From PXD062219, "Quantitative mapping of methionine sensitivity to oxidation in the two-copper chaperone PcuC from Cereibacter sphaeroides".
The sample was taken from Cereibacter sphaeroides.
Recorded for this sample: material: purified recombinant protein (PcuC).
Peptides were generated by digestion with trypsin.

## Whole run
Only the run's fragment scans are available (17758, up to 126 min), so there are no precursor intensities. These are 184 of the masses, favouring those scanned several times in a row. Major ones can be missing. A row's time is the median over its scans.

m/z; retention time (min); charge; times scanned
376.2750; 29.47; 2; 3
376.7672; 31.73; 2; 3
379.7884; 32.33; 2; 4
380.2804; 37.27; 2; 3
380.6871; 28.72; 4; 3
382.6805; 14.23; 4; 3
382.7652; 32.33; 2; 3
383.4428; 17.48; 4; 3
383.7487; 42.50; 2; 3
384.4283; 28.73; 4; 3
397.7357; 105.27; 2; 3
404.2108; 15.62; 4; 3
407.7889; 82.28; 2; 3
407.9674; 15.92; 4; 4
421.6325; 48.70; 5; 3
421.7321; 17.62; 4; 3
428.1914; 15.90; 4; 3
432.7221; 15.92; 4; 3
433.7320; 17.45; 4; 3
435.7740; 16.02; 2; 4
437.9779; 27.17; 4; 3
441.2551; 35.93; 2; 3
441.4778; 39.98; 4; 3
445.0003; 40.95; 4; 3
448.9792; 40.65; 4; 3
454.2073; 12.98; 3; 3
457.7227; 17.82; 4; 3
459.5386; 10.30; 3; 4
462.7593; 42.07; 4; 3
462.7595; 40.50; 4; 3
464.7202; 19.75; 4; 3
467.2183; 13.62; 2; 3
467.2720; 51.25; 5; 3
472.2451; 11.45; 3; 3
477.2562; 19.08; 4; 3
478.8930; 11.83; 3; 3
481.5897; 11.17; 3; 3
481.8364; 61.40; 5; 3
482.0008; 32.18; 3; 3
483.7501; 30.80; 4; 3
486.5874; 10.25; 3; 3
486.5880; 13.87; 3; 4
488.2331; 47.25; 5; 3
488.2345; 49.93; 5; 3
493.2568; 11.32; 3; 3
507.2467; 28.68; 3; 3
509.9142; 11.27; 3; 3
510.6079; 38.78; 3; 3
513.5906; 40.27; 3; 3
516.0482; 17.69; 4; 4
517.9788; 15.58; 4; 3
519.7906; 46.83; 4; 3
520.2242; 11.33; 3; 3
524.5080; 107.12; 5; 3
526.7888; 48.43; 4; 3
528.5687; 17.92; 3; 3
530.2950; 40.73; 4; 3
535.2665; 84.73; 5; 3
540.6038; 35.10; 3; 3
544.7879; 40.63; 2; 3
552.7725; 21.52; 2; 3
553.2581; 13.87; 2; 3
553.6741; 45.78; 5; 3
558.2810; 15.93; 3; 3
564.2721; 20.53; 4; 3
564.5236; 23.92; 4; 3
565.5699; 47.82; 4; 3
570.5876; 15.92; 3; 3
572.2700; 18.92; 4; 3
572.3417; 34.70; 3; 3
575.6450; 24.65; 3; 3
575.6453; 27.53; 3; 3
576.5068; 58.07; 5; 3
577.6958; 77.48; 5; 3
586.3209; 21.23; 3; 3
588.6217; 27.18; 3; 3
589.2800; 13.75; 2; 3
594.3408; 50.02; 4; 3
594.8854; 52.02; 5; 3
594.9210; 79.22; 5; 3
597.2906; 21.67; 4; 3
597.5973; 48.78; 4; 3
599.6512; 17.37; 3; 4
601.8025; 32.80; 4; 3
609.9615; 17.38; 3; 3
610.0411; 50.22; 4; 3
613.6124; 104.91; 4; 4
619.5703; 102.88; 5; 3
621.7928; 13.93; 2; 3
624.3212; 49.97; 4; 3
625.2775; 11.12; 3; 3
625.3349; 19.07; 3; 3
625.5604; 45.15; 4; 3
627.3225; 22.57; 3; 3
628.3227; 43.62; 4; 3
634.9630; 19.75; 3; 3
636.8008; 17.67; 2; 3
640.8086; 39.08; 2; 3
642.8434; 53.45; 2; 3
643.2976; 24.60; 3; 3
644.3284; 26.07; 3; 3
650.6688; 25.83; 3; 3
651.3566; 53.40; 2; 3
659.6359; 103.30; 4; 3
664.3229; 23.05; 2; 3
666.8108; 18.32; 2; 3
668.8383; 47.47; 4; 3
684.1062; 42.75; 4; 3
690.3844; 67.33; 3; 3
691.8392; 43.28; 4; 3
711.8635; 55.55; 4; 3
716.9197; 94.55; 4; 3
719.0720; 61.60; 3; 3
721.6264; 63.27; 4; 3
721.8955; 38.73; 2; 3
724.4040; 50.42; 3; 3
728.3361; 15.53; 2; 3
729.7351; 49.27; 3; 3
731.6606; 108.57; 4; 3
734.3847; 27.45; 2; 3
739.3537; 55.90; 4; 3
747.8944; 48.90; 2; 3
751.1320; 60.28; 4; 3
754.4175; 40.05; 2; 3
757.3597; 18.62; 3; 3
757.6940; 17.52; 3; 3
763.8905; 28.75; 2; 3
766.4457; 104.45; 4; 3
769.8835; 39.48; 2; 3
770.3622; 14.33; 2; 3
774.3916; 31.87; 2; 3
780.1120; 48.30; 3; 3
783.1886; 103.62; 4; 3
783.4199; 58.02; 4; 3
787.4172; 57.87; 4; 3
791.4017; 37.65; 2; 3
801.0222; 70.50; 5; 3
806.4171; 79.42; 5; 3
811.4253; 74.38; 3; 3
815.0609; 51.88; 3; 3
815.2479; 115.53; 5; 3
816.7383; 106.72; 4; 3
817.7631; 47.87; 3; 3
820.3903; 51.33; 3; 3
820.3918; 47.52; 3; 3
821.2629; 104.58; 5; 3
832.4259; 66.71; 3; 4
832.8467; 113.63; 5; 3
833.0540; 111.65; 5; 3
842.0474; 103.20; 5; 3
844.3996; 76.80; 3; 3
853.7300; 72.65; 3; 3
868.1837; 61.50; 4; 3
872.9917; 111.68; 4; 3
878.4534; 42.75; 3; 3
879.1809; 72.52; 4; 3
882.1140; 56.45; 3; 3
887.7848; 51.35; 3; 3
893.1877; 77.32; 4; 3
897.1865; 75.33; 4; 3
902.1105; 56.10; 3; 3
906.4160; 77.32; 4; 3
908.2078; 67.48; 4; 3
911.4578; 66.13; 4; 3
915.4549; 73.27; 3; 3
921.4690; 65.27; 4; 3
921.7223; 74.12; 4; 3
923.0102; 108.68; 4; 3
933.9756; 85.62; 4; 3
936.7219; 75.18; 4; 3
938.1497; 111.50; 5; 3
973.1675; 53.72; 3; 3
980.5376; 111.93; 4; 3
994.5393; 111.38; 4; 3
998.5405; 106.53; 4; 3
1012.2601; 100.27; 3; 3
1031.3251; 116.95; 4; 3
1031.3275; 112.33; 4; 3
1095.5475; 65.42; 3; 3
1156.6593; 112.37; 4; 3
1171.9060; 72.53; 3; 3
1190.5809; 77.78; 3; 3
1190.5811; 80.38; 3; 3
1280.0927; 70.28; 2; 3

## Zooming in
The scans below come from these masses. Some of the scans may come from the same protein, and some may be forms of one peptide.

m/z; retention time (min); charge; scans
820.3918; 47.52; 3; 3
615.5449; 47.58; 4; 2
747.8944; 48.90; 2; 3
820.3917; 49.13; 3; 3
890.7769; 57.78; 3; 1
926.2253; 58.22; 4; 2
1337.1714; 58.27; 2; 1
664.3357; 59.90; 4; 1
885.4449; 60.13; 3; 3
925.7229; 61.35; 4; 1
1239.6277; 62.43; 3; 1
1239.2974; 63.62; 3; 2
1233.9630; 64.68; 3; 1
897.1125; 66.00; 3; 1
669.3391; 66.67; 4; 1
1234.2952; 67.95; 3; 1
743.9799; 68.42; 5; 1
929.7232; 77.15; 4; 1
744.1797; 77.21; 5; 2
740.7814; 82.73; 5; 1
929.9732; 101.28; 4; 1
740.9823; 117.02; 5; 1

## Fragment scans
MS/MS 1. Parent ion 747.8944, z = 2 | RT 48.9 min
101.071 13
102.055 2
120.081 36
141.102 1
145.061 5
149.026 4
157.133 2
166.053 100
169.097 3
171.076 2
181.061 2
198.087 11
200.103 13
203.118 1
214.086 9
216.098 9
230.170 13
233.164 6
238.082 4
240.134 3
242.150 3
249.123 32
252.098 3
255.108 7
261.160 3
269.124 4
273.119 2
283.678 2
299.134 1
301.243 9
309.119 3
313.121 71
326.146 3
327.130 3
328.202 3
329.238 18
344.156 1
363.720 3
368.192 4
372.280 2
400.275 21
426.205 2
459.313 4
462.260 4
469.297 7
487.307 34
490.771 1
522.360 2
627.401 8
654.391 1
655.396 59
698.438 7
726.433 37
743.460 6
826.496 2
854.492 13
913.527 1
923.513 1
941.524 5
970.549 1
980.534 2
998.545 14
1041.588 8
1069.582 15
Peptide matches:
1) [TMT6plex]-VASPAAQSGAIFM[Oxidation]	99%
Source protein: Copper chaperone PCu(A)C (RSP_2017, Q3J4W6)
Matched peaks:
| m/z | ion |
|---|---|
| 101.071 | imm(Q) |
| 102.055 | y1-CH4SO |
| 120.081 | imm(F) |
| 141.102 | internal-PA-CO |
| 145.061 | internal-SG |
| 166.053 | y1 |
| 169.097 | internal-PA |
| 198.087 | internal-QS-H2O |
| 200.103 | internal-AQ |
| 216.098 | internal-QS |
| 230.170 | intact tag |
| 233.164 | internal-IF-CO |
| 240.134 | internal-PAA |
| 242.150 | internal-GAI |
| 249.123 | y2-CH4SO |
| 255.108 | internal-QSG-H2O |
| 261.160 | internal-IF |
| 273.119 | internal-QSG |
| 301.243 | a1 |
| 313.121 | y2 |
| 329.238 | b1 |
| 344.156 | internal-AQSG |
| 368.192 | internal-PAAQ |
| 372.280 | a2 |
| 400.275 | b2 |
| 426.205 | y3 |
| 459.313 | a3 |
| 469.297 | b3-H2O |
| 487.307 | b3 |
| 627.401 | a5 |
| 655.396 | b5 |
| 698.438 | a6 |
| 726.433 | b6 |
| 826.496 | a7 |
| 854.492 | b7 |
| 913.527 | a8 |
| 923.513 | b8-H2O |
| 941.524 | b8 |
| 970.549 | a9 |
| 980.534 | b9-H2O |
| 998.545 | b9 |
| 1041.588 | a10 |
| 1069.582 | b10 |

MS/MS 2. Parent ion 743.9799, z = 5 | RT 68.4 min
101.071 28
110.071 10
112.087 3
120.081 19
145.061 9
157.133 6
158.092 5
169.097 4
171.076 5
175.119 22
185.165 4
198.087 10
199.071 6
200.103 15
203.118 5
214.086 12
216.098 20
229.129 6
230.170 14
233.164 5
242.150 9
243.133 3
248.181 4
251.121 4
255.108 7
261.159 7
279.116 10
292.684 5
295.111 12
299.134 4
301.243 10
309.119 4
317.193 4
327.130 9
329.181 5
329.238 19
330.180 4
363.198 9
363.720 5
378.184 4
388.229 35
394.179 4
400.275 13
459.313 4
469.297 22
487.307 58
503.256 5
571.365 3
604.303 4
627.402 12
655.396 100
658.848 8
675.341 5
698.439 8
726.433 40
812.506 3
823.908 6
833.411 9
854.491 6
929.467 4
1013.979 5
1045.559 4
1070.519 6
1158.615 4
Peptide matches:
1) [TMT6plex]-VASPAAQSGAIFM[Oxidation]VIENHGASDDRLVSAATDAAAR as its M+1 isotope	99%
Source protein: Copper chaperone PCu(A)C (RSP_2017, Q3J4W6)
Matched peaks:
| m/z | ion |
|---|---|
| 101.071 | imm(Q) |
| 110.071 | imm(H) |
| 112.087 | imm(R-NH3) |
| 120.081 | imm(F) |
| 145.061 | internal-SG |
| 158.092 | y1-NH3 |
| 169.097 | internal-PA |
| 175.119 | y1 |
| 198.087 | internal-QS-H2O |
| 200.103 | internal-AQ |
| 216.098 | internal-QS |
| 229.129 | y2-NH3 |
| 230.170 | intact tag |
| 233.164 | internal-IF-CO |
| 242.150 | internal-GAI |
| 243.133 | internal-IE |
| 261.159 | internal-IF |
| 295.111 | internal-FM[Oxidation] |
| 301.243 | a1 |
| 317.193 | y3 |
| 329.181 | internal-SGAI |
| 329.238 | b1 |
| 388.229 | y4 |
| 394.179 | internal-FM[Oxidation]V |
| 400.275 | b2 |
| 459.313 | a3 |
| 469.297 | b3-H2O |
| 487.307 | b3 |
| 503.256 | y5 |
| 604.303 | y6 |
| 627.402 | a5 |
| 655.396 | b5 |
| 658.848 | y13^2+ |
| 675.341 | y7 |
| 698.439 | a6 |
| 726.433 | b6 |
| 823.908 | y17^2+ |
| 833.411 | y9 |
| 854.491 | b7 |
| 929.467 | precursor^4+ |
| 1013.979 | y20^2+ |
| 1045.559 | y11 |
| 1070.519 | y21^2+ |

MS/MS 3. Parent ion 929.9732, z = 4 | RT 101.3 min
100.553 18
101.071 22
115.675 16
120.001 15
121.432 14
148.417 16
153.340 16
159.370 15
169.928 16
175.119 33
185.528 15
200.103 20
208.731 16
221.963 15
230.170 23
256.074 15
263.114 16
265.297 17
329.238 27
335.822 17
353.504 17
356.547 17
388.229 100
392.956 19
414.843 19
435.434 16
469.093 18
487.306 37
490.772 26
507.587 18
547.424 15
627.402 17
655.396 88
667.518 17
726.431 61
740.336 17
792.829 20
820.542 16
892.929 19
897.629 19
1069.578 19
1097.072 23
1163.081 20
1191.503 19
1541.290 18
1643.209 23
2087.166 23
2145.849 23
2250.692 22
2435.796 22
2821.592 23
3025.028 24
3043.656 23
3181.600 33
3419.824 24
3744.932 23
Peptide matches:
1) [TMT6plex]-VASPAAQSGAIFM[Oxidation]VIENHGASDDRLVSAATDAAAR as its M+2 isotope	55%
2) anything else	45%
Source protein: Copper chaperone PCu(A)C (RSP_2017, Q3J4W6), if the peptide is right
Matched peaks:
| m/z | ion |
|---|---|
| 101.071 | imm(Q) |
| 175.119 | y1 |
| 230.170 | intact tag |
| 329.238 | b1 |
| 388.229 | y4 |
| 487.306 | b3 |
| 627.402 | a5 |
| 655.396 | b5 |
| 726.431 | b6 |
| 1069.578 | b10 |

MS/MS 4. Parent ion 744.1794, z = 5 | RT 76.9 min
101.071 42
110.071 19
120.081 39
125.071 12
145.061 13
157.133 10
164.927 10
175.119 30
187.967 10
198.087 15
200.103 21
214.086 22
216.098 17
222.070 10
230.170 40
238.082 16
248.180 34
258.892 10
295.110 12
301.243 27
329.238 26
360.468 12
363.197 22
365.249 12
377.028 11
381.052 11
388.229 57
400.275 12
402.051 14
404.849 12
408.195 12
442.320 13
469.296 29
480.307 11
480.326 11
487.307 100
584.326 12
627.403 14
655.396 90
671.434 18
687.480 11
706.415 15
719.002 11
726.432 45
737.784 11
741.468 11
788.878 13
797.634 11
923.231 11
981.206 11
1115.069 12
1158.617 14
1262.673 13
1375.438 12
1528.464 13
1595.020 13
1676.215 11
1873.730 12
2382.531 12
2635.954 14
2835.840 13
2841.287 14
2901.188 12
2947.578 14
Peptide matches:
1) [TMT6plex]-VASPAAQSGAIFM[Oxidation]VIENHGASDDRLVSAATDAAAR as its M+2 isotope	50%
2) [TMT6plex]-VASPAAQSGAIFM[Oxidation]VIEN[Deamidated]HGASDDRLVSAATDAAAR as its M+1 isotope	10%
3) anything else	40%
Source protein: Copper chaperone PCu(A)C (RSP_2017, Q3J4W6), if the peptide is right
Matched peaks for the leading candidate:
| m/z | ion |
|---|---|
| 101.071 | imm(Q) |
| 110.071 | imm(H) |
| 120.081 | imm(F) |
| 175.119 | y1 |
| 198.087 | internal-SGA-H2O |
| 216.098 | internal-SGA |
| 230.170 | intact tag |
| 301.243 | a1 |
| 329.238 | b1 |
| 388.229 | y4 |
| 400.275 | b2 |
| 408.195 | internal-IFM[Oxidation] |
| 469.296 | b3-H2O |
| 487.307 | b3 |
| 627.403 | a5 |
| 655.396 | b5 |
| 726.432 | b6 |

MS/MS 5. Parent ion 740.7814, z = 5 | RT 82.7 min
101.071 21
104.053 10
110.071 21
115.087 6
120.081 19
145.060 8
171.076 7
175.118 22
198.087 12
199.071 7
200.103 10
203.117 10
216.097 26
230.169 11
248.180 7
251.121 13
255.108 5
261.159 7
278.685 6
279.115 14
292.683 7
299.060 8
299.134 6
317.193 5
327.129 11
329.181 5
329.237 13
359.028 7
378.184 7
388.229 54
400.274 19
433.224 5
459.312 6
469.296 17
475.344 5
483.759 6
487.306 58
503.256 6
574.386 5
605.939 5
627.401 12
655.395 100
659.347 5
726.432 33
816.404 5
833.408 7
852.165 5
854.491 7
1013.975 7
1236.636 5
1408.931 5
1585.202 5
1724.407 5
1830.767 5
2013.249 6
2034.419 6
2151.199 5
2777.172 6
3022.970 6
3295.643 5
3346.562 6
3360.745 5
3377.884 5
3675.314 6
Peptide matches:
1) [TMT6plex]-VASPAAQSGAIFMVIENHGASDDRLVSAATDAAAR as its M+1 isotope	90%
Source protein: Copper chaperone PCu(A)C (RSP_2017, Q3J4W6)
Matched peaks:
| m/z | ion |
|---|---|
| 101.071 | imm(Q) |
| 104.053 | imm(M) |
| 110.071 | imm(H) |
| 120.081 | imm(F) |
| 145.060 | internal-SG |
| 175.118 | y1 |
| 198.087 | internal-QS-H2O |
| 200.103 | internal-AQ |
| 216.097 | internal-QS |
| 230.169 | intact tag |
| 251.121 | internal-FM-CO |
| 261.159 | internal-IF |
| 279.115 | internal-FM |
| 317.193 | y3 |
| 329.181 | internal-SGAI |
| 329.237 | b1 |
| 378.184 | internal-FMV |
| 388.229 | y4 |
| 400.274 | b2 |
| 459.312 | a3 |
| 469.296 | b3-H2O |
| 487.306 | b3 |
| 503.256 | y5 |
| 627.401 | a5 |
| 655.395 | b5 |
| 726.432 | b6 |
| 833.408 | y9 |
| 854.491 | b7 |
| 1013.975 | y20^2+ |

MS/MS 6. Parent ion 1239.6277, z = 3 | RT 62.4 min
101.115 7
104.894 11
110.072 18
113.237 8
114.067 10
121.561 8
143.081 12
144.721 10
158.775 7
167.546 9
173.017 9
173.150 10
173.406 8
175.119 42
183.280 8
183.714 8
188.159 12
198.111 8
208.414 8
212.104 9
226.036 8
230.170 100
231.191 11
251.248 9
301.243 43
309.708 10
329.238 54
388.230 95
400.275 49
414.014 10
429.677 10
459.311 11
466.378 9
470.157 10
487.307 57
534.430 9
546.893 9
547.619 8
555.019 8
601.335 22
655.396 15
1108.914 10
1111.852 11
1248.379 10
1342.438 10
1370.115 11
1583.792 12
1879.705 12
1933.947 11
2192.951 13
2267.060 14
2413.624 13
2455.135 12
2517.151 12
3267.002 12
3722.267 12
Peptide matches:
1) [TMT6plex]-VASPAAQSGAIFM[Oxidation]VIENHGASDDRLVSAATDAAAR as its M+2 isotope	50%
2) [TMT6plex]-VASPAAQSGAIFM[Oxidation]VIEN[Deamidated]HGASDDRLVSAATDAAAR as its M+1 isotope	5%
3) anything else	45%
Source protein: Copper chaperone PCu(A)C (RSP_2017, Q3J4W6), if the peptide is right
Matched peaks for the leading candidate:
| m/z | ion |
|---|---|
| 110.072 | imm(H) |
| 143.081 | internal-AA |
| 175.119 | y1 |
| 230.170 | intact tag |
| 301.243 | a1 |
| 329.238 | b1 |
| 388.230 | y4 |
| 400.275 | b2 |
| 459.311 | a3 |
| 487.307 | b3 |
| 601.335 | y12^2+ |
| 655.396 | b5 |

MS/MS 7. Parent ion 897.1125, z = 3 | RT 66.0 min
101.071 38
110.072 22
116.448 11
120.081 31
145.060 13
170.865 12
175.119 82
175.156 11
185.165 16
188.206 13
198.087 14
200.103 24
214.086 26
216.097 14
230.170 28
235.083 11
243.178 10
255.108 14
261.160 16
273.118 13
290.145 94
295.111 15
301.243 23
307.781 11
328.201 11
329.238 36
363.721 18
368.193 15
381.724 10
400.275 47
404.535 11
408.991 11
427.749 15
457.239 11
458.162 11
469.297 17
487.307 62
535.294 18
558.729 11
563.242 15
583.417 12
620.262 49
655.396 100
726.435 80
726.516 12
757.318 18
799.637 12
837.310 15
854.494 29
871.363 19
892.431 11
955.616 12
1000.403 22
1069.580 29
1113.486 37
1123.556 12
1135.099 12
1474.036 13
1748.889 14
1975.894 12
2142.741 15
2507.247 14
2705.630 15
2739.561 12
Peptide matches:
1) [TMT6plex]-VASPAAQSGAIFM[Oxidation]VIENHGASDDR as its M+1 isotope	99%
Source protein: Copper chaperone PCu(A)C (RSP_2017, Q3J4W6)
Matched peaks:
| m/z | ion |
|---|---|
| 101.071 | imm(Q) |
| 110.072 | imm(H) |
| 120.081 | imm(F) |
| 145.060 | internal-SG |
| 175.119 | y1 |
| 198.087 | internal-QS-H2O |
| 200.103 | internal-AQ |
| 216.097 | internal-QS |
| 230.170 | intact tag |
| 261.160 | internal-IF |
| 273.118 | y2-NH3 |
| 290.145 | y2 |
| 295.111 | internal-FM[Oxidation] |
| 301.243 | a1 |
| 329.238 | b1 |
| 368.193 | internal-PAAQ |
| 400.275 | b2 |
| 469.297 | b3-H2O |
| 487.307 | b3 |
| 563.242 | y5 |
| 620.262 | y6 |
| 655.396 | b5 |
| 726.435 | b6 |
| 757.318 | y7 |
| 854.494 | b7 |
| 871.363 | y8 |
| 1000.403 | y9 |
| 1069.580 | b10 |
| 1113.486 | y10 |

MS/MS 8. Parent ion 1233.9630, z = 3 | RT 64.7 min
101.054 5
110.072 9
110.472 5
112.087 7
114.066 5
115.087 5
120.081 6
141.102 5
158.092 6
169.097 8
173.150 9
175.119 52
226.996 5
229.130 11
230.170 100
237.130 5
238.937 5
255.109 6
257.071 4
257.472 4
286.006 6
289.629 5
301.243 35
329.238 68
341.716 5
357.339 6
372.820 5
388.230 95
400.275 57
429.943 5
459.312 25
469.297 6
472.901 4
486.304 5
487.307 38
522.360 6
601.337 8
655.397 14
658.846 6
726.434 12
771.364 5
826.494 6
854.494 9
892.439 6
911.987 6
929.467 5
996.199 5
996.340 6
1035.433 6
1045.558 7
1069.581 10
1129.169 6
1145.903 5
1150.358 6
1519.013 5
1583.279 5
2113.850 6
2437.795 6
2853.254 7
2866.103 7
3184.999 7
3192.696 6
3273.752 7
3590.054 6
Peptide matches:
1) [TMT6plex]-VASPAAQSGAIFMVIENHGASDDRLVSAATDAAAR as its M+1 isotope	85%
2) anything else	15%
Source protein: Copper chaperone PCu(A)C (RSP_2017, Q3J4W6)
Matched peaks:
| m/z | ion |
|---|---|
| 110.072 | imm(H) |
| 112.087 | imm(R-NH3) |
| 120.081 | imm(F) |
| 141.102 | internal-PA-CO |
| 158.092 | y1-NH3 |
| 169.097 | internal-PA |
| 175.119 | y1 |
| 229.130 | y2-NH3 |
| 230.170 | intact tag |
| 301.243 | a1 |
| 329.238 | b1 |
| 388.230 | y4 |
| 400.275 | b2 |
| 459.312 | a3 |
| 469.297 | b3-H2O |
| 487.307 | b3 |
| 601.337 | y12^2+ |
| 655.397 | b5 |
| 658.846 | y13^2+ |
| 726.434 | b6 |
| 826.494 | a7 |
| 854.494 | b7 |
| 892.439 | y18^2+ |
| 1045.558 | y11 |
| 1069.581 | b10 |

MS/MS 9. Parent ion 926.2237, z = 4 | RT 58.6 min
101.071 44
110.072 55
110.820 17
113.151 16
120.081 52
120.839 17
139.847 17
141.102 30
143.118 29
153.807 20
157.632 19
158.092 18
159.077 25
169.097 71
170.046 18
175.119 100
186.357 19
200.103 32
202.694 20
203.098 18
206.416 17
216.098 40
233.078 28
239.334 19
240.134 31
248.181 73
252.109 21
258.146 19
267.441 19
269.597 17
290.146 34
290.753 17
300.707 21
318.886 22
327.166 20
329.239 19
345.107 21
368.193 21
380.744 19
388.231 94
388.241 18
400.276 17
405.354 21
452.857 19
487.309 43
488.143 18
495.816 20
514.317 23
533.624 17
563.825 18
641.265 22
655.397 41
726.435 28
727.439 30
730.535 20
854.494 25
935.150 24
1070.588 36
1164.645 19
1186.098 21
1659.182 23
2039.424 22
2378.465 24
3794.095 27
Peptide matches:
1) [TMT6plex]-VASPAAQSGAIFMVIENHGASDDRLVSAATDAAAR as its M+3 isotope	35%
2) [TMT6plex]-VASPAAQSGAIFMVIEN[Deamidated]HGASDDRLVSAATDAAAR as its M+2 isotope	25%
3) anything else	40%
Source protein: Copper chaperone PCu(A)C (RSP_2017, Q3J4W6), if the peptide is right
Matched peaks for the leading candidate:
| m/z | ion |
|---|---|
| 101.071 | imm(Q) |
| 110.072 | imm(H) |
| 120.081 | imm(F) |
| 158.092 | y1-NH3 |
| 175.119 | y1 |
| 216.098 | internal-SGA |
| 240.134 | internal-PAA |
| 258.146 | internal-VSA |
| 327.166 | internal-ASPA |
| 329.239 | b1 |
| 368.193 | internal-PAAQ |
| 388.231 | y4 |
| 400.276 | b2 |
| 487.309 | b3 |
| 655.397 | b5 |
| 726.435 | b6 |
| 727.439 | b6 13C |
| 854.494 | b7 |

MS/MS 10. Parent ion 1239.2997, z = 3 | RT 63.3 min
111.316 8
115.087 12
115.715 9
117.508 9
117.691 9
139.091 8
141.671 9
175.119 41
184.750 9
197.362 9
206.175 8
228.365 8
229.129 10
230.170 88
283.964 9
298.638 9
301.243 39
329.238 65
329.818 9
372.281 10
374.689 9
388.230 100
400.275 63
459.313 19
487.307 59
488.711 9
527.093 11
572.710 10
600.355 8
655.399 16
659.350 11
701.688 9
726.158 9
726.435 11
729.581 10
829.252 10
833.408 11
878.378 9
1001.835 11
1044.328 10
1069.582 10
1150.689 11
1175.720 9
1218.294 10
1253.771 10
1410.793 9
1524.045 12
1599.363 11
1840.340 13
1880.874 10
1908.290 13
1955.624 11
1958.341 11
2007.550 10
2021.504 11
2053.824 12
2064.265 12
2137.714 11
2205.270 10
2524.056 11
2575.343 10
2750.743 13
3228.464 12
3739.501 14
Peptide matches:
1) [TMT6plex]-VASPAAQSGAIFM[Oxidation]VIENHGASDDRLVSAATDAAAR as its M+1 isotope	90%
Source protein: Copper chaperone PCu(A)C (RSP_2017, Q3J4W6)
Matched peaks:
| m/z | ion |
|---|---|
| 175.119 | y1 |
| 229.129 | y2-NH3 |
| 230.170 | intact tag |
| 301.243 | a1 |
| 329.238 | b1 |
| 372.281 | a2 |
| 388.230 | y4 |
| 400.275 | b2 |
| 459.313 | a3 |
| 487.307 | b3 |
| 655.399 | b5 |
| 726.435 | b6 |
| 833.408 | y9 |
| 1069.582 | b10 |
| 1880.874 | y19-NH3 |

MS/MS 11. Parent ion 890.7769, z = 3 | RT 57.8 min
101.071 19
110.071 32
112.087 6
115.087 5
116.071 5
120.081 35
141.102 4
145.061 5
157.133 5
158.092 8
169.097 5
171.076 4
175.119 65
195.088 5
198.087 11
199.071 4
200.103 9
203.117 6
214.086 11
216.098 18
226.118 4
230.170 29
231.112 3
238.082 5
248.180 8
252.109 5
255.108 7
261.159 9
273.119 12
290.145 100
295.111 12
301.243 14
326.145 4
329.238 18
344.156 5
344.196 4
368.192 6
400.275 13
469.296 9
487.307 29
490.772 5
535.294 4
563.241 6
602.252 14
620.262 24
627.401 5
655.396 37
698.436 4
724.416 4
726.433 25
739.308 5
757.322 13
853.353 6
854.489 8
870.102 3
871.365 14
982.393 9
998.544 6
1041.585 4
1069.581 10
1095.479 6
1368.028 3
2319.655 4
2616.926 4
Peptide matches: no confident match

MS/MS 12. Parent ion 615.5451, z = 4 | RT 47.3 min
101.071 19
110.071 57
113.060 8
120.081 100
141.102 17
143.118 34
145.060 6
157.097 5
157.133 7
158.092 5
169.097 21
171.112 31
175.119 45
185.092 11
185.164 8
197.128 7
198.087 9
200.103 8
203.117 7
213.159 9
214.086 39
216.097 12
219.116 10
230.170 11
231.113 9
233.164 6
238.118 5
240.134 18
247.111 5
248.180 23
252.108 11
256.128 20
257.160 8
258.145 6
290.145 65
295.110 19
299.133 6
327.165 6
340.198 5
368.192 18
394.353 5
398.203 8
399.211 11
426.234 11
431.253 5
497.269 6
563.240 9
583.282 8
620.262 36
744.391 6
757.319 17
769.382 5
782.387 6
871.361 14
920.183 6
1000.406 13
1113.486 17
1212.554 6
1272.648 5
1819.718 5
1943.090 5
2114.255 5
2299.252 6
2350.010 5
Peptide matches:
1) VASPAAQSGAIFM[Oxidation]VIENHGASDDR	99%
Source protein: Copper chaperone PCu(A)C (RSP_2017, Q3J4W6)
Matched peaks:
| m/z | ion |
|---|---|
| 101.071 | imm(Q) |
| 110.071 | imm(H) |
| 120.081 | imm(F) |
| 141.102 | internal-PA-CO |
| 143.118 | a2 |
| 145.060 | internal-SG |
| 157.097 | internal-SP-CO |
| 158.092 | y1-NH3 |
| 169.097 | internal-PA |
| 171.112 | b2 |
| 175.119 | y1 |
| 185.092 | internal-SP |
| 185.164 | internal-VI-CO |
| 198.087 | internal-QS-H2O |
| 200.103 | internal-AQ |
| 213.159 | internal-VI |
| 216.097 | internal-QS |
| 219.116 | internal-M[Oxidation]V-CO |
| 238.118 | internal-ASP-H2O |
| 240.134 | b3-H2O |
| 247.111 | internal-M[Oxidation]V |
| 252.108 | internal-NH |
| 256.128 | internal-ASP |
| 258.145 | b3 |
| 290.145 | y2 |
| 295.110 | internal-FM[Oxidation] |
| 327.165 | internal-ASPA |
| 368.192 | internal-PAAQ |
| 426.234 | b5 |
| 497.269 | b6 |
| 563.240 | y5 |
| 620.262 | y6 |
| 757.319 | y7 |
| 769.382 | b9 |
| 871.361 | y8 |
| 1000.406 | y9 |
| 1113.486 | y10 |
| 1212.554 | y11 |

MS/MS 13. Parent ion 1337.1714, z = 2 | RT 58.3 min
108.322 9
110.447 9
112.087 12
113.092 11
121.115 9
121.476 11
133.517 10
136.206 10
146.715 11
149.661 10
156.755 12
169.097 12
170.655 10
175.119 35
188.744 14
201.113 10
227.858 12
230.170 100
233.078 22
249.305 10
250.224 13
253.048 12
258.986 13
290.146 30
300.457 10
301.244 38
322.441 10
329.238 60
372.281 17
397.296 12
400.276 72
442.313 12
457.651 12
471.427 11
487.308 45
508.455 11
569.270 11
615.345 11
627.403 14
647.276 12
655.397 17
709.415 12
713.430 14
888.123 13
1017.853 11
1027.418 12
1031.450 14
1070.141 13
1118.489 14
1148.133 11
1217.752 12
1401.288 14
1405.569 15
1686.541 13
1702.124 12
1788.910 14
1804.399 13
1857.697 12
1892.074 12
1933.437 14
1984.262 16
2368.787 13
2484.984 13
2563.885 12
Peptide matches:
1) [TMT6plex]-VASPAAQSGAIFMVIENHGASDDR as its M+1 isotope	80%
2) anything else	20%
Source protein: Copper chaperone PCu(A)C (RSP_2017, Q3J4W6), if the peptide is right
Matched peaks:
| m/z | ion |
|---|---|
| 112.087 | imm(R-NH3) |
| 175.119 | y1 |
| 230.170 | intact tag |
| 290.146 | y2 |
| 301.244 | a1 |
| 329.238 | b1 |
| 372.281 | a2 |
| 400.276 | b2 |
| 487.308 | b3 |
| 627.403 | a5 |
| 655.397 | b5 |

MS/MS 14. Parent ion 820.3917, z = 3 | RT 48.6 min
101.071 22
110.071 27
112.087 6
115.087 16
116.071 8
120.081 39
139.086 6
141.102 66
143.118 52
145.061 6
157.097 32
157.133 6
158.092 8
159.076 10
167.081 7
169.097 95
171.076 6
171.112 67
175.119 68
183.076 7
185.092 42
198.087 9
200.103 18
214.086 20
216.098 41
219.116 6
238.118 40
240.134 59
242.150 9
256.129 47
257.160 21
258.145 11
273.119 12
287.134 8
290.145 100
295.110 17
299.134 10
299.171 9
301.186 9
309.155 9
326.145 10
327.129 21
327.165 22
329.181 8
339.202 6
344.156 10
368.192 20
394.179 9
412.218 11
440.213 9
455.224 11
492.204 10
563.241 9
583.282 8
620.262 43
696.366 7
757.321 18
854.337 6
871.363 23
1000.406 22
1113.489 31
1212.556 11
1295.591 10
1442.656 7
Same neutral mass as scan 12, in a different charge state. Shared peaks include scan 12's y2, y5, y6, y7, y8, y9, y10 and y11.
Peptide matches:
1) VASPAAQSGAIFM[Oxidation]VIENHGASDDR	98%
Source protein: Copper chaperone PCu(A)C (RSP_2017, Q3J4W6)
Matched peaks:
| m/z | ion |
|---|---|
| 101.071 | imm(Q) |
| 110.071 | imm(H) |
| 112.087 | imm(R-NH3) |
| 120.081 | imm(F) |
| 141.102 | internal-PA-CO |
| 143.118 | a2 |
| 145.061 | internal-SG |
| 157.097 | internal-SP-CO |
| 158.092 | y1-NH3 |
| 159.076 | internal-AS |
| 167.081 | internal-SP-H2O |
| 169.097 | internal-PA |
| 171.112 | b2 |
| 175.119 | y1 |
| 185.092 | internal-SP |
| 198.087 | internal-QS-H2O |
| 200.103 | internal-AQ |
| 216.098 | internal-QS |
| 238.118 | internal-ASP-H2O |
| 240.134 | b3-H2O |
| 242.150 | internal-GAI |
| 256.129 | internal-ASP |
| 258.145 | b3 |
| 273.119 | y2-NH3 |
| 287.134 | internal-AQS |
| 290.145 | y2 |
| 295.110 | internal-FM[Oxidation] |
| 327.165 | internal-ASPA |
| 329.181 | internal-SGAI |
| 344.156 | internal-AQSG |
| 368.192 | internal-PAAQ |
| 394.179 | internal-FM[Oxidation]V |
| 455.224 | internal-PAAQS |
| 492.204 | y4 |
| 563.241 | y5 |
| 620.262 | y6 |
| 757.321 | y7 |
| 854.337 | y8-NH3 |
| 871.363 | y8 |
| 1000.406 | y9 |
| 1113.489 | y10 |
| 1212.556 | y11 |
| 1295.591 | y12-CH4SO |
| 1442.656 | y13-CH4SO |

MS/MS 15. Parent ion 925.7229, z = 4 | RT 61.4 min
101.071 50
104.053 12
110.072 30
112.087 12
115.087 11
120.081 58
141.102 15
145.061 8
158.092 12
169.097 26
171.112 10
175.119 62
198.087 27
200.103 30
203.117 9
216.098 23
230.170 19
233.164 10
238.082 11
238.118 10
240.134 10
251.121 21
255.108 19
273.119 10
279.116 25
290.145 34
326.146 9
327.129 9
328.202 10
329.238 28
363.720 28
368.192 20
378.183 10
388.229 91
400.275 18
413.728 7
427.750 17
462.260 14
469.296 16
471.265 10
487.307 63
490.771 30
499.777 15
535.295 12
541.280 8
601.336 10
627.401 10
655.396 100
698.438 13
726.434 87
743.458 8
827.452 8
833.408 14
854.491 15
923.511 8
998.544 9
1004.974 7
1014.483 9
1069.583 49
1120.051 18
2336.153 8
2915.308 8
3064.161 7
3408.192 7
Peptide matches:
1) [TMT6plex]-VASPAAQSGAIFMVIENHGASDDRLVSAATDAAAR as its M+1 isotope	85%
2) [TMT6plex]-VASPAAQSGAIFMVIEN[Deamidated]HGASDDRLVSAATDAAAR	5%
Source protein: Copper chaperone PCu(A)C (RSP_2017, Q3J4W6)
Matched peaks for the leading candidate:
| m/z | ion |
|---|---|
| 101.071 | imm(Q) |
| 104.053 | imm(M) |
| 110.072 | imm(H) |
| 112.087 | imm(R-NH3) |
| 120.081 | imm(F) |
| 141.102 | internal-PA-CO |
| 145.061 | internal-SG |
| 158.092 | y1-NH3 |
| 169.097 | internal-PA |
| 175.119 | y1 |
| 198.087 | internal-QS-H2O |
| 200.103 | internal-AQ |
| 216.098 | internal-QS |
| 230.170 | intact tag |
| 240.134 | internal-PAA |
| 251.121 | internal-FM-CO |
| 255.108 | internal-QSG-H2O |
| 273.119 | internal-QSG |
| 279.116 | internal-FM |
| 329.238 | b1 |
| 368.192 | internal-PAAQ |
| 378.183 | internal-FMV |
| 388.229 | y4 |
| 400.275 | b2 |
| 469.296 | b3-H2O |
| 487.307 | b3 |
| 601.336 | y12^2+ |
| 627.401 | a5 |
| 655.396 | b5 |
| 698.438 | a6 |
| 726.434 | b6 |
| 833.408 | y9 |
| 854.491 | b7 |
| 923.511 | b8-H2O |
| 998.544 | b9 |
| 1004.974 | y20-H2O^2+ |
| 1069.583 | b10 |
| 1120.051 | y22^2+ |

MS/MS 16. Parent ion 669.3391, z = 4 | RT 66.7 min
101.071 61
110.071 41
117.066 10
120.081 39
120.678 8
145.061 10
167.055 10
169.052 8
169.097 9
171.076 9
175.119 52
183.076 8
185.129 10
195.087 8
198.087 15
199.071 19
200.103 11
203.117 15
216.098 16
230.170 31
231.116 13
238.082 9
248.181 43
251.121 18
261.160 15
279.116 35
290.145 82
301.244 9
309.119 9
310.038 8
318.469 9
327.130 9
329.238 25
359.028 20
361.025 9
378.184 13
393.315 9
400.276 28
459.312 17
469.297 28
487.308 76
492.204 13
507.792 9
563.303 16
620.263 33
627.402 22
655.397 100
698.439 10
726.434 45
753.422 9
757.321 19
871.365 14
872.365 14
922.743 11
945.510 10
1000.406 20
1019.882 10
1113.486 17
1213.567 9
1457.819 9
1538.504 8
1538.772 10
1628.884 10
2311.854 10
Peptide matches:
1) [TMT6plex]-VASPAAQSGAIFMVIENHGASDDR as its M+2 isotope	99%
Source protein: Copper chaperone PCu(A)C (RSP_2017, Q3J4W6)
Matched peaks:
| m/z | ion |
|---|---|
| 101.071 | imm(Q) |
| 110.071 | imm(H) |
| 117.066 | internal-SG-CO |
| 120.081 | imm(F) |
| 145.061 | internal-SG |
| 169.097 | internal-PA |
| 175.119 | y1 |
| 185.129 | internal-AI |
| 195.087 | internal-HG |
| 198.087 | internal-QS-H2O |
| 200.103 | internal-AQ |
| 216.098 | internal-QS |
| 230.170 | intact tag |
| 231.116 | internal-MV |
| 251.121 | internal-FM-CO |
| 261.160 | internal-IF |
| 279.116 | internal-FM |
| 290.145 | y2 |
| 301.244 | a1 |
| 329.238 | b1 |
| 378.184 | internal-FMV |
| 400.276 | b2 |
| 459.312 | a3 |
| 469.297 | b3-H2O |
| 487.308 | b3 |
| 492.204 | y4 |
| 620.263 | y6 |
| 627.402 | a5 |
| 655.397 | b5 |
| 698.439 | a6 |
| 726.434 | b6 |
| 757.321 | y7 |
| 871.365 | y8 |
| 872.365 | y8 13C |
| 1000.406 | y9 |
| 1113.486 | y10 |

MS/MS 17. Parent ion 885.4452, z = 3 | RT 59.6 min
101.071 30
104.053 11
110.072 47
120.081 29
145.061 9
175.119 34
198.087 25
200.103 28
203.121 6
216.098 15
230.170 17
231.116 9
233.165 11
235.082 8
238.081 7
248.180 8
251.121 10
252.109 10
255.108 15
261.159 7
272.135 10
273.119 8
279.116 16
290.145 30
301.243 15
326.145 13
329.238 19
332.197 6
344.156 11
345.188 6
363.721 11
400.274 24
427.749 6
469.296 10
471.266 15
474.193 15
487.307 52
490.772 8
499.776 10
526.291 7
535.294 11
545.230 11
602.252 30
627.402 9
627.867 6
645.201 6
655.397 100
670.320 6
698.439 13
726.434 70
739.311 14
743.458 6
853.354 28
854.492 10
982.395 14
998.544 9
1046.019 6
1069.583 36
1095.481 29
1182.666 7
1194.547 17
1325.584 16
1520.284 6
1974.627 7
Peptide matches:
1) [TMT6plex]-VASPAAQSGAIFMVIENHGAS[Dehydrated]DDR	40%
2) [TMT6plex]-VASPAAQSGAIFMVIENHGASD[Dehydrated]DR	30%
3) [TMT6plex]-VASPAAQSGAIFMVIENHGASDD[Dehydrated]R	15%
Source protein: Copper chaperone PCu(A)C (RSP_2017, Q3J4W6)
Matched peaks for the leading candidate:
| m/z | ion |
|---|---|
| 101.071 | imm(Q) |
| 104.053 | imm(M) |
| 110.072 | imm(H) |
| 120.081 | imm(F) |
| 145.061 | internal-SG |
| 175.119 | y1 |
| 198.087 | internal-GAS[Dehydrated] |
| 200.103 | internal-AQ |
| 203.121 | internal-MV-CO |
| 216.098 | internal-QS |
| 230.170 | intact tag |
| 231.116 | internal-MV |
| 233.165 | internal-IF-CO |
| 251.121 | internal-FM-CO |
| 252.109 | internal-NH |
| 261.159 | internal-IF |
| 272.135 | y2-H2O |
| 273.119 | y5^2+ |
| 279.116 | internal-FM |
| 290.145 | y2 |
| 301.243 | a1 |
| 329.238 | b1 |
| 332.197 | internal-AIF |
| 344.156 | internal-AQSG |
| 400.274 | b2 |
| 469.296 | b3-H2O |
| 474.193 | y4 |
| 487.307 | b3 |
| 545.230 | y5 |
| 602.252 | y6 |
| 627.402 | a5 |
| 655.397 | b5 |
| 698.439 | a6 |
| 726.434 | b6 |
| 739.311 | y7 |
| 853.354 | y8 |
| 854.492 | b7 |
| 982.395 | y9 |
| 998.544 | b9 |
| 1069.583 | b10 |
| 1095.481 | y10 |
| 1182.666 | b11 |
| 1194.547 | y11 |
| 1325.584 | y12 |

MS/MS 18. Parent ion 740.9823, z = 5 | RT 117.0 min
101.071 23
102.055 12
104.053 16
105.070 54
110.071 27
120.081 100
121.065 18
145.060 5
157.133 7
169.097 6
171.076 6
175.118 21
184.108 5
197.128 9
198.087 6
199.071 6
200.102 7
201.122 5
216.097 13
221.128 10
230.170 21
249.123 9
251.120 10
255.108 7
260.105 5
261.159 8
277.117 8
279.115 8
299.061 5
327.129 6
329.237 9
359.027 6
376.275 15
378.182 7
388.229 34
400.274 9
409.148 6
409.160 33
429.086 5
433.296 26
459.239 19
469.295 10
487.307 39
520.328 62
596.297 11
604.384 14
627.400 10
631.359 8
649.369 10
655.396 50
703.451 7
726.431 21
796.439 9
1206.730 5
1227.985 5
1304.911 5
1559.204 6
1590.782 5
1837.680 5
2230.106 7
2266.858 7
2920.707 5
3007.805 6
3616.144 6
Peptide matches:
1) [TMT6plex]-VASPAAQSGAIFMVIENHGASDDRLVSAATDAAAR as its M+2 isotope	60%
2) anything else	40%
Source protein: Copper chaperone PCu(A)C (RSP_2017, Q3J4W6), if the peptide is right
Matched peaks:
| m/z | ion |
|---|---|
| 101.071 | imm(Q) |
| 102.055 | imm(E) |
| 104.053 | imm(M) |
| 110.071 | imm(H) |
| 120.081 | imm(F) |
| 175.118 | y1 |
| 198.087 | internal-SGA-H2O |
| 216.097 | internal-SGA |
| 230.170 | intact tag |
| 329.237 | b1 |
| 378.182 | internal-FMV |
| 388.229 | y4 |
| 400.274 | b2 |
| 469.295 | b3-H2O |
| 487.307 | b3 |
| 627.400 | a5 |
| 655.396 | b5 |
| 726.431 | b6 |

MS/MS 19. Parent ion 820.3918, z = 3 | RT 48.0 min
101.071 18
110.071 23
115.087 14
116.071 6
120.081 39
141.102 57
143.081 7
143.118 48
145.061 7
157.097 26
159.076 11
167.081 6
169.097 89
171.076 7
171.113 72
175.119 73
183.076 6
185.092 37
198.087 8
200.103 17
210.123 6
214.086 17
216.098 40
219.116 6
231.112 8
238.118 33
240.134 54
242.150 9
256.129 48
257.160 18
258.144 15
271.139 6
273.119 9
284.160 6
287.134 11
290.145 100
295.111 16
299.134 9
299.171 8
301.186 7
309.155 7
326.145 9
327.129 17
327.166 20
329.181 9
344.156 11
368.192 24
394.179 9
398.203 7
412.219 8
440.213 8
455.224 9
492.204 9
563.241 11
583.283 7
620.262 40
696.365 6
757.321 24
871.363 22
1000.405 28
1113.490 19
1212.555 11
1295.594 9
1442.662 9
The same precursor as scan 14. The peaks in common include scan 14's y4, y5, y6, y7, y8, y9, y10 and y11.
Peptide matches:
1) VASPAAQSGAIFM[Oxidation]VIENHGASDDR	98%
Source protein: Copper chaperone PCu(A)C (RSP_2017, Q3J4W6)
Matched peaks:
| m/z | ion |
|---|---|
| 101.071 | imm(Q) |
| 110.071 | imm(H) |
| 115.087 | internal-AA-CO |
| 120.081 | imm(F) |
| 141.102 | internal-PA-CO |
| 143.081 | internal-AA |
| 143.118 | a2 |
| 145.061 | internal-SG |
| 157.097 | internal-SP-CO |
| 159.076 | internal-AS |
| 167.081 | internal-SP-H2O |
| 169.097 | internal-PA |
| 171.113 | b2 |
| 175.119 | y1 |
| 185.092 | internal-SP |
| 198.087 | internal-QS-H2O |
| 200.103 | internal-AQ |
| 216.098 | internal-QS |
| 238.118 | internal-ASP-H2O |
| 240.134 | b3-H2O |
| 242.150 | internal-GAI |
| 256.129 | internal-ASP |
| 258.144 | b3 |
| 271.139 | internal-AAQ |
| 273.119 | y2-NH3 |
| 287.134 | internal-AQS |
| 290.145 | y2 |
| 295.111 | internal-FM[Oxidation] |
| 327.166 | internal-ASPA |
| 329.181 | internal-SGAI |
| 344.156 | internal-AQSG |
| 368.192 | internal-PAAQ |
| 394.179 | internal-FM[Oxidation]V |
| 455.224 | internal-PAAQS |
| 492.204 | y4 |
| 563.241 | y5 |
| 620.262 | y6 |
| 757.321 | y7 |
| 871.363 | y8 |
| 1000.405 | y9 |
| 1113.490 | y10 |
| 1212.555 | y11 |
| 1295.594 | y12-CH4SO |
| 1442.662 | y13-CH4SO |

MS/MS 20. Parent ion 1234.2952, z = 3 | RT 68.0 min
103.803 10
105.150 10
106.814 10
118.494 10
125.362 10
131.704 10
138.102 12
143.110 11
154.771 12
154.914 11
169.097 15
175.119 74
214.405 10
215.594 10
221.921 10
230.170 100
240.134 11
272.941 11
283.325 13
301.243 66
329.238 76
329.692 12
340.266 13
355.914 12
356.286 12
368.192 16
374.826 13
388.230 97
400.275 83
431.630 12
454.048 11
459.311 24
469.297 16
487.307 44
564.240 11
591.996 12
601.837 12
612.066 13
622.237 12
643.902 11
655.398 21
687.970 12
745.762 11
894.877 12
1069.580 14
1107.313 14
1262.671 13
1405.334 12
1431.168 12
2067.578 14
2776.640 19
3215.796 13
Peptide matches:
1) [TMT6plex]-VASPAAQSGAIFMVIENHGASDDRLVSAATDAAAR as its M+2 isotope	45%
2) [TMT6plex]-VASPAAQSGAIFMVIEN[Deamidated]HGASDDRLVSAATDAAAR as its M+1 isotope	15%
3) anything else	40%
Source protein: Copper chaperone PCu(A)C (RSP_2017, Q3J4W6), if the peptide is right
Matched peaks for the leading candidate:
| m/z | ion |
|---|---|
| 169.097 | internal-PA |
| 175.119 | y1 |
| 230.170 | intact tag |
| 240.134 | internal-PAA |
| 301.243 | a1 |
| 329.238 | b1 |
| 368.192 | internal-PAAQ |
| 388.230 | y4 |
| 400.275 | b2 |
| 459.311 | a3 |
| 469.297 | b3-H2O |
| 487.307 | b3 |
| 655.398 | b5 |
| 1069.580 | b10 |

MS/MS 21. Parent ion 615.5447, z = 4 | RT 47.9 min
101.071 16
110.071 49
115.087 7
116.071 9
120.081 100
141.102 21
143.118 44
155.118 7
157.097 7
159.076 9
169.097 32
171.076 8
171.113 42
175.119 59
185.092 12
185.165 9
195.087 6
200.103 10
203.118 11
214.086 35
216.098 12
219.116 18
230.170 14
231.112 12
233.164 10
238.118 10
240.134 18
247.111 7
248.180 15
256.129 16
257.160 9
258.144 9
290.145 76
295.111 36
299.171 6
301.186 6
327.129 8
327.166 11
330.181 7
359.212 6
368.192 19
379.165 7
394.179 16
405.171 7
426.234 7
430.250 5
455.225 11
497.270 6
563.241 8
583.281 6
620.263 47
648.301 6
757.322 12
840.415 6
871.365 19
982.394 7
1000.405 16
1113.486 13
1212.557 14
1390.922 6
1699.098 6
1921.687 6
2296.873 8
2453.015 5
The same precursor as scan 12. Shared peaks include that scan's y2, y5, y6, y7, y8, y9, y10 and y11.
Peptide matches:
1) VASPAAQSGAIFM[Oxidation]VIENHGASDDR	99%
Source protein: Copper chaperone PCu(A)C (RSP_2017, Q3J4W6)
Matched peaks:
| m/z | ion |
|---|---|
| 101.071 | imm(Q) |
| 110.071 | imm(H) |
| 120.081 | imm(F) |
| 141.102 | internal-PA-CO |
| 143.118 | a2 |
| 157.097 | internal-SP-CO |
| 159.076 | internal-AS |
| 169.097 | internal-PA |
| 171.113 | b2 |
| 175.119 | y1 |
| 185.092 | internal-SP |
| 195.087 | internal-HG |
| 200.103 | internal-AQ |
| 216.098 | internal-QS |
| 219.116 | internal-M[Oxidation]V-CO |
| 238.118 | internal-ASP-H2O |
| 240.134 | b3-H2O |
| 247.111 | internal-M[Oxidation]V |
| 256.129 | internal-ASP |
| 258.144 | b3 |
| 290.145 | y2 |
| 295.111 | internal-FM[Oxidation] |
| 327.166 | internal-ASPA |
| 368.192 | internal-PAAQ |
| 379.165 | y7^2+ |
| 394.179 | internal-FM[Oxidation]V |
| 405.171 | y3 |
| 426.234 | b5 |
| 455.225 | internal-PAAQS |
| 497.270 | b6 |
| 563.241 | y5 |
| 620.263 | y6 |
| 757.322 | y7 |
| 840.415 | b10 |
| 871.365 | y8 |
| 982.394 | y9-H2O |
| 1000.405 | y9 |
| 1113.486 | y10 |
| 1212.557 | y11 |

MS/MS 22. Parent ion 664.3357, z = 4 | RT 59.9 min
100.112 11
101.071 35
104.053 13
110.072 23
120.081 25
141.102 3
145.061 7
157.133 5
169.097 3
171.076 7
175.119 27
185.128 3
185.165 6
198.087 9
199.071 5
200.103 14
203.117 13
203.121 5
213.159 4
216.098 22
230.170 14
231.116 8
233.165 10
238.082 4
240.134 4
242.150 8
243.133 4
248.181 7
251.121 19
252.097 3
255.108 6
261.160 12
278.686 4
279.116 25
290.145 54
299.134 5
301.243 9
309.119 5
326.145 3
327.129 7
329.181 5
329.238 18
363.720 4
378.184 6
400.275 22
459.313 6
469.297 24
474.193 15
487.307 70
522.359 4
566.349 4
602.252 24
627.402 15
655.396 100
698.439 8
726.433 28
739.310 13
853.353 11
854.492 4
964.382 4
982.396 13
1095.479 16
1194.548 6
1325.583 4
Peptide matches:
1) [TMT6plex]-VASPAAQSGAIFMVIENHGAS[Dehydrated]DDR	50%
2) [TMT6plex]-VASPAAQSGAIFMVIENHGASD[Dehydrated]DR	40%
3) anything else	10%
Source protein: Copper chaperone PCu(A)C (RSP_2017, Q3J4W6)
Matched peaks for the leading candidate:
| m/z | ion |
|---|---|
| 101.071 | imm(Q) |
| 104.053 | imm(M) |
| 110.072 | imm(H) |
| 120.081 | imm(F) |
| 141.102 | internal-PA-CO |
| 145.061 | internal-SG |
| 157.133 | internal-AI-CO |
| 169.097 | internal-PA |
| 175.119 | y1 |
| 185.128 | internal-AI |
| 185.165 | internal-VI-CO |
| 198.087 | internal-GAS[Dehydrated] |
| 200.103 | internal-AQ |
| 203.121 | internal-MV-CO |
| 213.159 | internal-VI |
| 216.098 | internal-QS |
| 230.170 | intact tag |
| 231.116 | internal-MV |
| 233.165 | internal-IF-CO |
| 240.134 | internal-PAA |
| 242.150 | internal-GAI |
| 243.133 | internal-IE |
| 251.121 | internal-FM-CO |
| 261.160 | internal-IF |
| 279.116 | internal-FM |
| 290.145 | y2 |
| 301.243 | a1 |
| 329.181 | internal-SGAI |
| 329.238 | b1 |
| 378.184 | internal-FMV |
| 400.275 | b2 |
| 459.313 | a3 |
| 469.297 | b3-H2O |
| 474.193 | y4 |
| 487.307 | b3 |
| 566.349 | b4-H2O |
| 602.252 | y6 |
| 627.402 | a5 |
| 655.396 | b5 |
| 698.439 | a6 |
| 726.433 | b6 |
| 739.310 | y7 |
| 853.353 | y8 |
| 854.492 | b7 |
| 964.382 | y9-H2O |
| 982.396 | y9 |
| 1095.479 | y10 |
| 1194.548 | y11 |
| 1325.583 | y12 |

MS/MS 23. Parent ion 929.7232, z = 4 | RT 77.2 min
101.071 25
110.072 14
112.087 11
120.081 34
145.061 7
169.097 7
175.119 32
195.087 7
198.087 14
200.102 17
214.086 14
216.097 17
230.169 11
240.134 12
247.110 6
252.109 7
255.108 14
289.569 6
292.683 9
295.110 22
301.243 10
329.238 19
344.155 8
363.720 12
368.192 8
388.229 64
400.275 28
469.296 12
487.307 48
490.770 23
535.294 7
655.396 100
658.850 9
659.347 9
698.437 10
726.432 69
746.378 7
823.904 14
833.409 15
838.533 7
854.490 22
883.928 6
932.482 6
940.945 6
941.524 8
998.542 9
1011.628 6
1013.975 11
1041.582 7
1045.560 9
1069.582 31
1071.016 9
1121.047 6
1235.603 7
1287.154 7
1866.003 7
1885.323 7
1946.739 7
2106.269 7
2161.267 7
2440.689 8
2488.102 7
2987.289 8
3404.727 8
Peptide matches:
1) [TMT6plex]-VASPAAQSGAIFM[Oxidation]VIENHGASDDRLVSAATDAAAR as its M+1 isotope	98%
Source protein: Copper chaperone PCu(A)C (RSP_2017, Q3J4W6)
Matched peaks:
| m/z | ion |
|---|---|
| 101.071 | imm(Q) |
| 110.072 | imm(H) |
| 112.087 | imm(R-NH3) |
| 120.081 | imm(F) |
| 145.061 | internal-SG |
| 169.097 | internal-PA |
| 175.119 | y1 |
| 195.087 | internal-HG |
| 198.087 | internal-QS-H2O |
| 200.102 | internal-AQ |
| 216.097 | internal-QS |
| 230.169 | intact tag |
| 240.134 | internal-PAA |
| 247.110 | internal-M[Oxidation]V |
| 252.109 | internal-NH |
| 295.110 | internal-FM[Oxidation] |
| 301.243 | a1 |
| 329.238 | b1 |
| 344.155 | internal-AQSG |
| 368.192 | internal-PAAQ |
| 388.229 | y4 |
| 400.275 | b2 |
| 469.296 | b3-H2O |
| 487.307 | b3 |
| 655.396 | b5 |
| 658.850 | y13^2+ |
| 659.347 | y13^2+ 13C |
| 698.437 | a6 |
| 726.432 | b6 |
| 746.378 | y8 |
| 823.904 | y17^2+ |
| 833.409 | y9 |
| 854.490 | b7 |
| 883.928 | y18-NH3^2+ |
| 932.482 | y10 |
| 940.945 | y19-NH3^2+ |
| 941.524 | b8 |
| 998.542 | b9 |
| 1013.975 | y20^2+ |
| 1041.582 | a10 |
| 1045.560 | y11 |
| 1069.582 | b10 |

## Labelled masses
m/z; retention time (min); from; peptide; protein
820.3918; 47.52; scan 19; VASPAAQSGAIFM[Oxidation]VIENHGASDDR; Copper chaperone PCu(A)C (Q3J4W6)
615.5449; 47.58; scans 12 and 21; VASPAAQSGAIFM[Oxidation]VIENHGASDDR; Copper chaperone PCu(A)C (Q3J4W6)
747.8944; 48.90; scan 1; [TMT6plex]-VASPAAQSGAIFM[Oxidation]; Copper chaperone PCu(A)C (Q3J4W6)
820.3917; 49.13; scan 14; VASPAAQSGAIFM[Oxidation]VIENHGASDDR; Copper chaperone PCu(A)C (Q3J4W6)
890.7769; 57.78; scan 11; unknown; -
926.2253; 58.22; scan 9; [TMT6plex]-VASPAAQSGAIFMVIENHGASDDRLVSAATDAAAR as its M+3 isotope (only a guess); Copper chaperone PCu(A)C (Q3J4W6), if the peptide is right
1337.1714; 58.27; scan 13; [TMT6plex]-VASPAAQSGAIFMVIENHGASDDR as its M+1 isotope (uncertain); Copper chaperone PCu(A)C (Q3J4W6), if the peptide is right
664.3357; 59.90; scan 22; [TMT6plex]-VASPAAQSGAIFMVIENHGAS[Dehydrated]DDR (site uncertain); Copper chaperone PCu(A)C (Q3J4W6)
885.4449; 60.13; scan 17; [TMT6plex]-VASPAAQSGAIFMVIENHGAS[Dehydrated]DDR (site uncertain); Copper chaperone PCu(A)C (Q3J4W6)
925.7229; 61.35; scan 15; [TMT6plex]-VASPAAQSGAIFMVIENHGASDDRLVSAATDAAAR as its M+1 isotope; Copper chaperone PCu(A)C (Q3J4W6)
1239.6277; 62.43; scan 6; [TMT6plex]-VASPAAQSGAIFM[Oxidation]VIENHGASDDRLVSAATDAAAR as its M+2 isotope (uncertain); Copper chaperone PCu(A)C (Q3J4W6), if the peptide is right
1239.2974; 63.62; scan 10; [TMT6plex]-VASPAAQSGAIFM[Oxidation]VIENHGASDDRLVSAATDAAAR as its M+1 isotope; Copper chaperone PCu(A)C (Q3J4W6)
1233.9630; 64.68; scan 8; [TMT6plex]-VASPAAQSGAIFMVIENHGASDDRLVSAATDAAAR as its M+1 isotope; Copper chaperone PCu(A)C (Q3J4W6)
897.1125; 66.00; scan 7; [TMT6plex]-VASPAAQSGAIFM[Oxidation]VIENHGASDDR as its M+1 isotope; Copper chaperone PCu(A)C (Q3J4W6)
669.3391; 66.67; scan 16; [TMT6plex]-VASPAAQSGAIFMVIENHGASDDR as its M+2 isotope; Copper chaperone PCu(A)C (Q3J4W6)
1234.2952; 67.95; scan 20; [TMT6plex]-VASPAAQSGAIFMVIENHGASDDRLVSAATDAAAR as its M+2 isotope (only a guess); Copper chaperone PCu(A)C (Q3J4W6), if the peptide is right
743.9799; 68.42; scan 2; [TMT6plex]-VASPAAQSGAIFM[Oxidation]VIENHGASDDRLVSAATDAAAR as its M+1 isotope; Copper chaperone PCu(A)C (Q3J4W6)
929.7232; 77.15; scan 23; [TMT6plex]-VASPAAQSGAIFM[Oxidation]VIENHGASDDRLVSAATDAAAR as its M+1 isotope; Copper chaperone PCu(A)C (Q3J4W6)
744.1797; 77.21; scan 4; [TMT6plex]-VASPAAQSGAIFM[Oxidation]VIENHGASDDRLVSAATDAAAR as its M+2 isotope (only a guess); Copper chaperone PCu(A)C (Q3J4W6), if the peptide is right
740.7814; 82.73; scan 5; [TMT6plex]-VASPAAQSGAIFMVIENHGASDDRLVSAATDAAAR as its M+1 isotope; Copper chaperone PCu(A)C (Q3J4W6)
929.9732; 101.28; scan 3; [TMT6plex]-VASPAAQSGAIFM[Oxidation]VIENHGASDDRLVSAATDAAAR as its M+2 isotope (uncertain); Copper chaperone PCu(A)C (Q3J4W6), if the peptide is right
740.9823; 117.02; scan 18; [TMT6plex]-VASPAAQSGAIFMVIENHGASDDRLVSAATDAAAR as its M+2 isotope (uncertain); Copper chaperone PCu(A)C (Q3J4W6), if the peptide is right

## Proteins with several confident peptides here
- Scans 1, 2, 5, 7, 8, 10, 12, 14, 15, 16, 17, 19, 21, 22 and 23: 3 peptides of Copper chaperone PCu(A)C (RSP_2017, Q3J4W6). These scans cover residues 34-68 of its 160 residues. Scans 3, 4, 6, 9, 13, 18 and 20 may belong here too.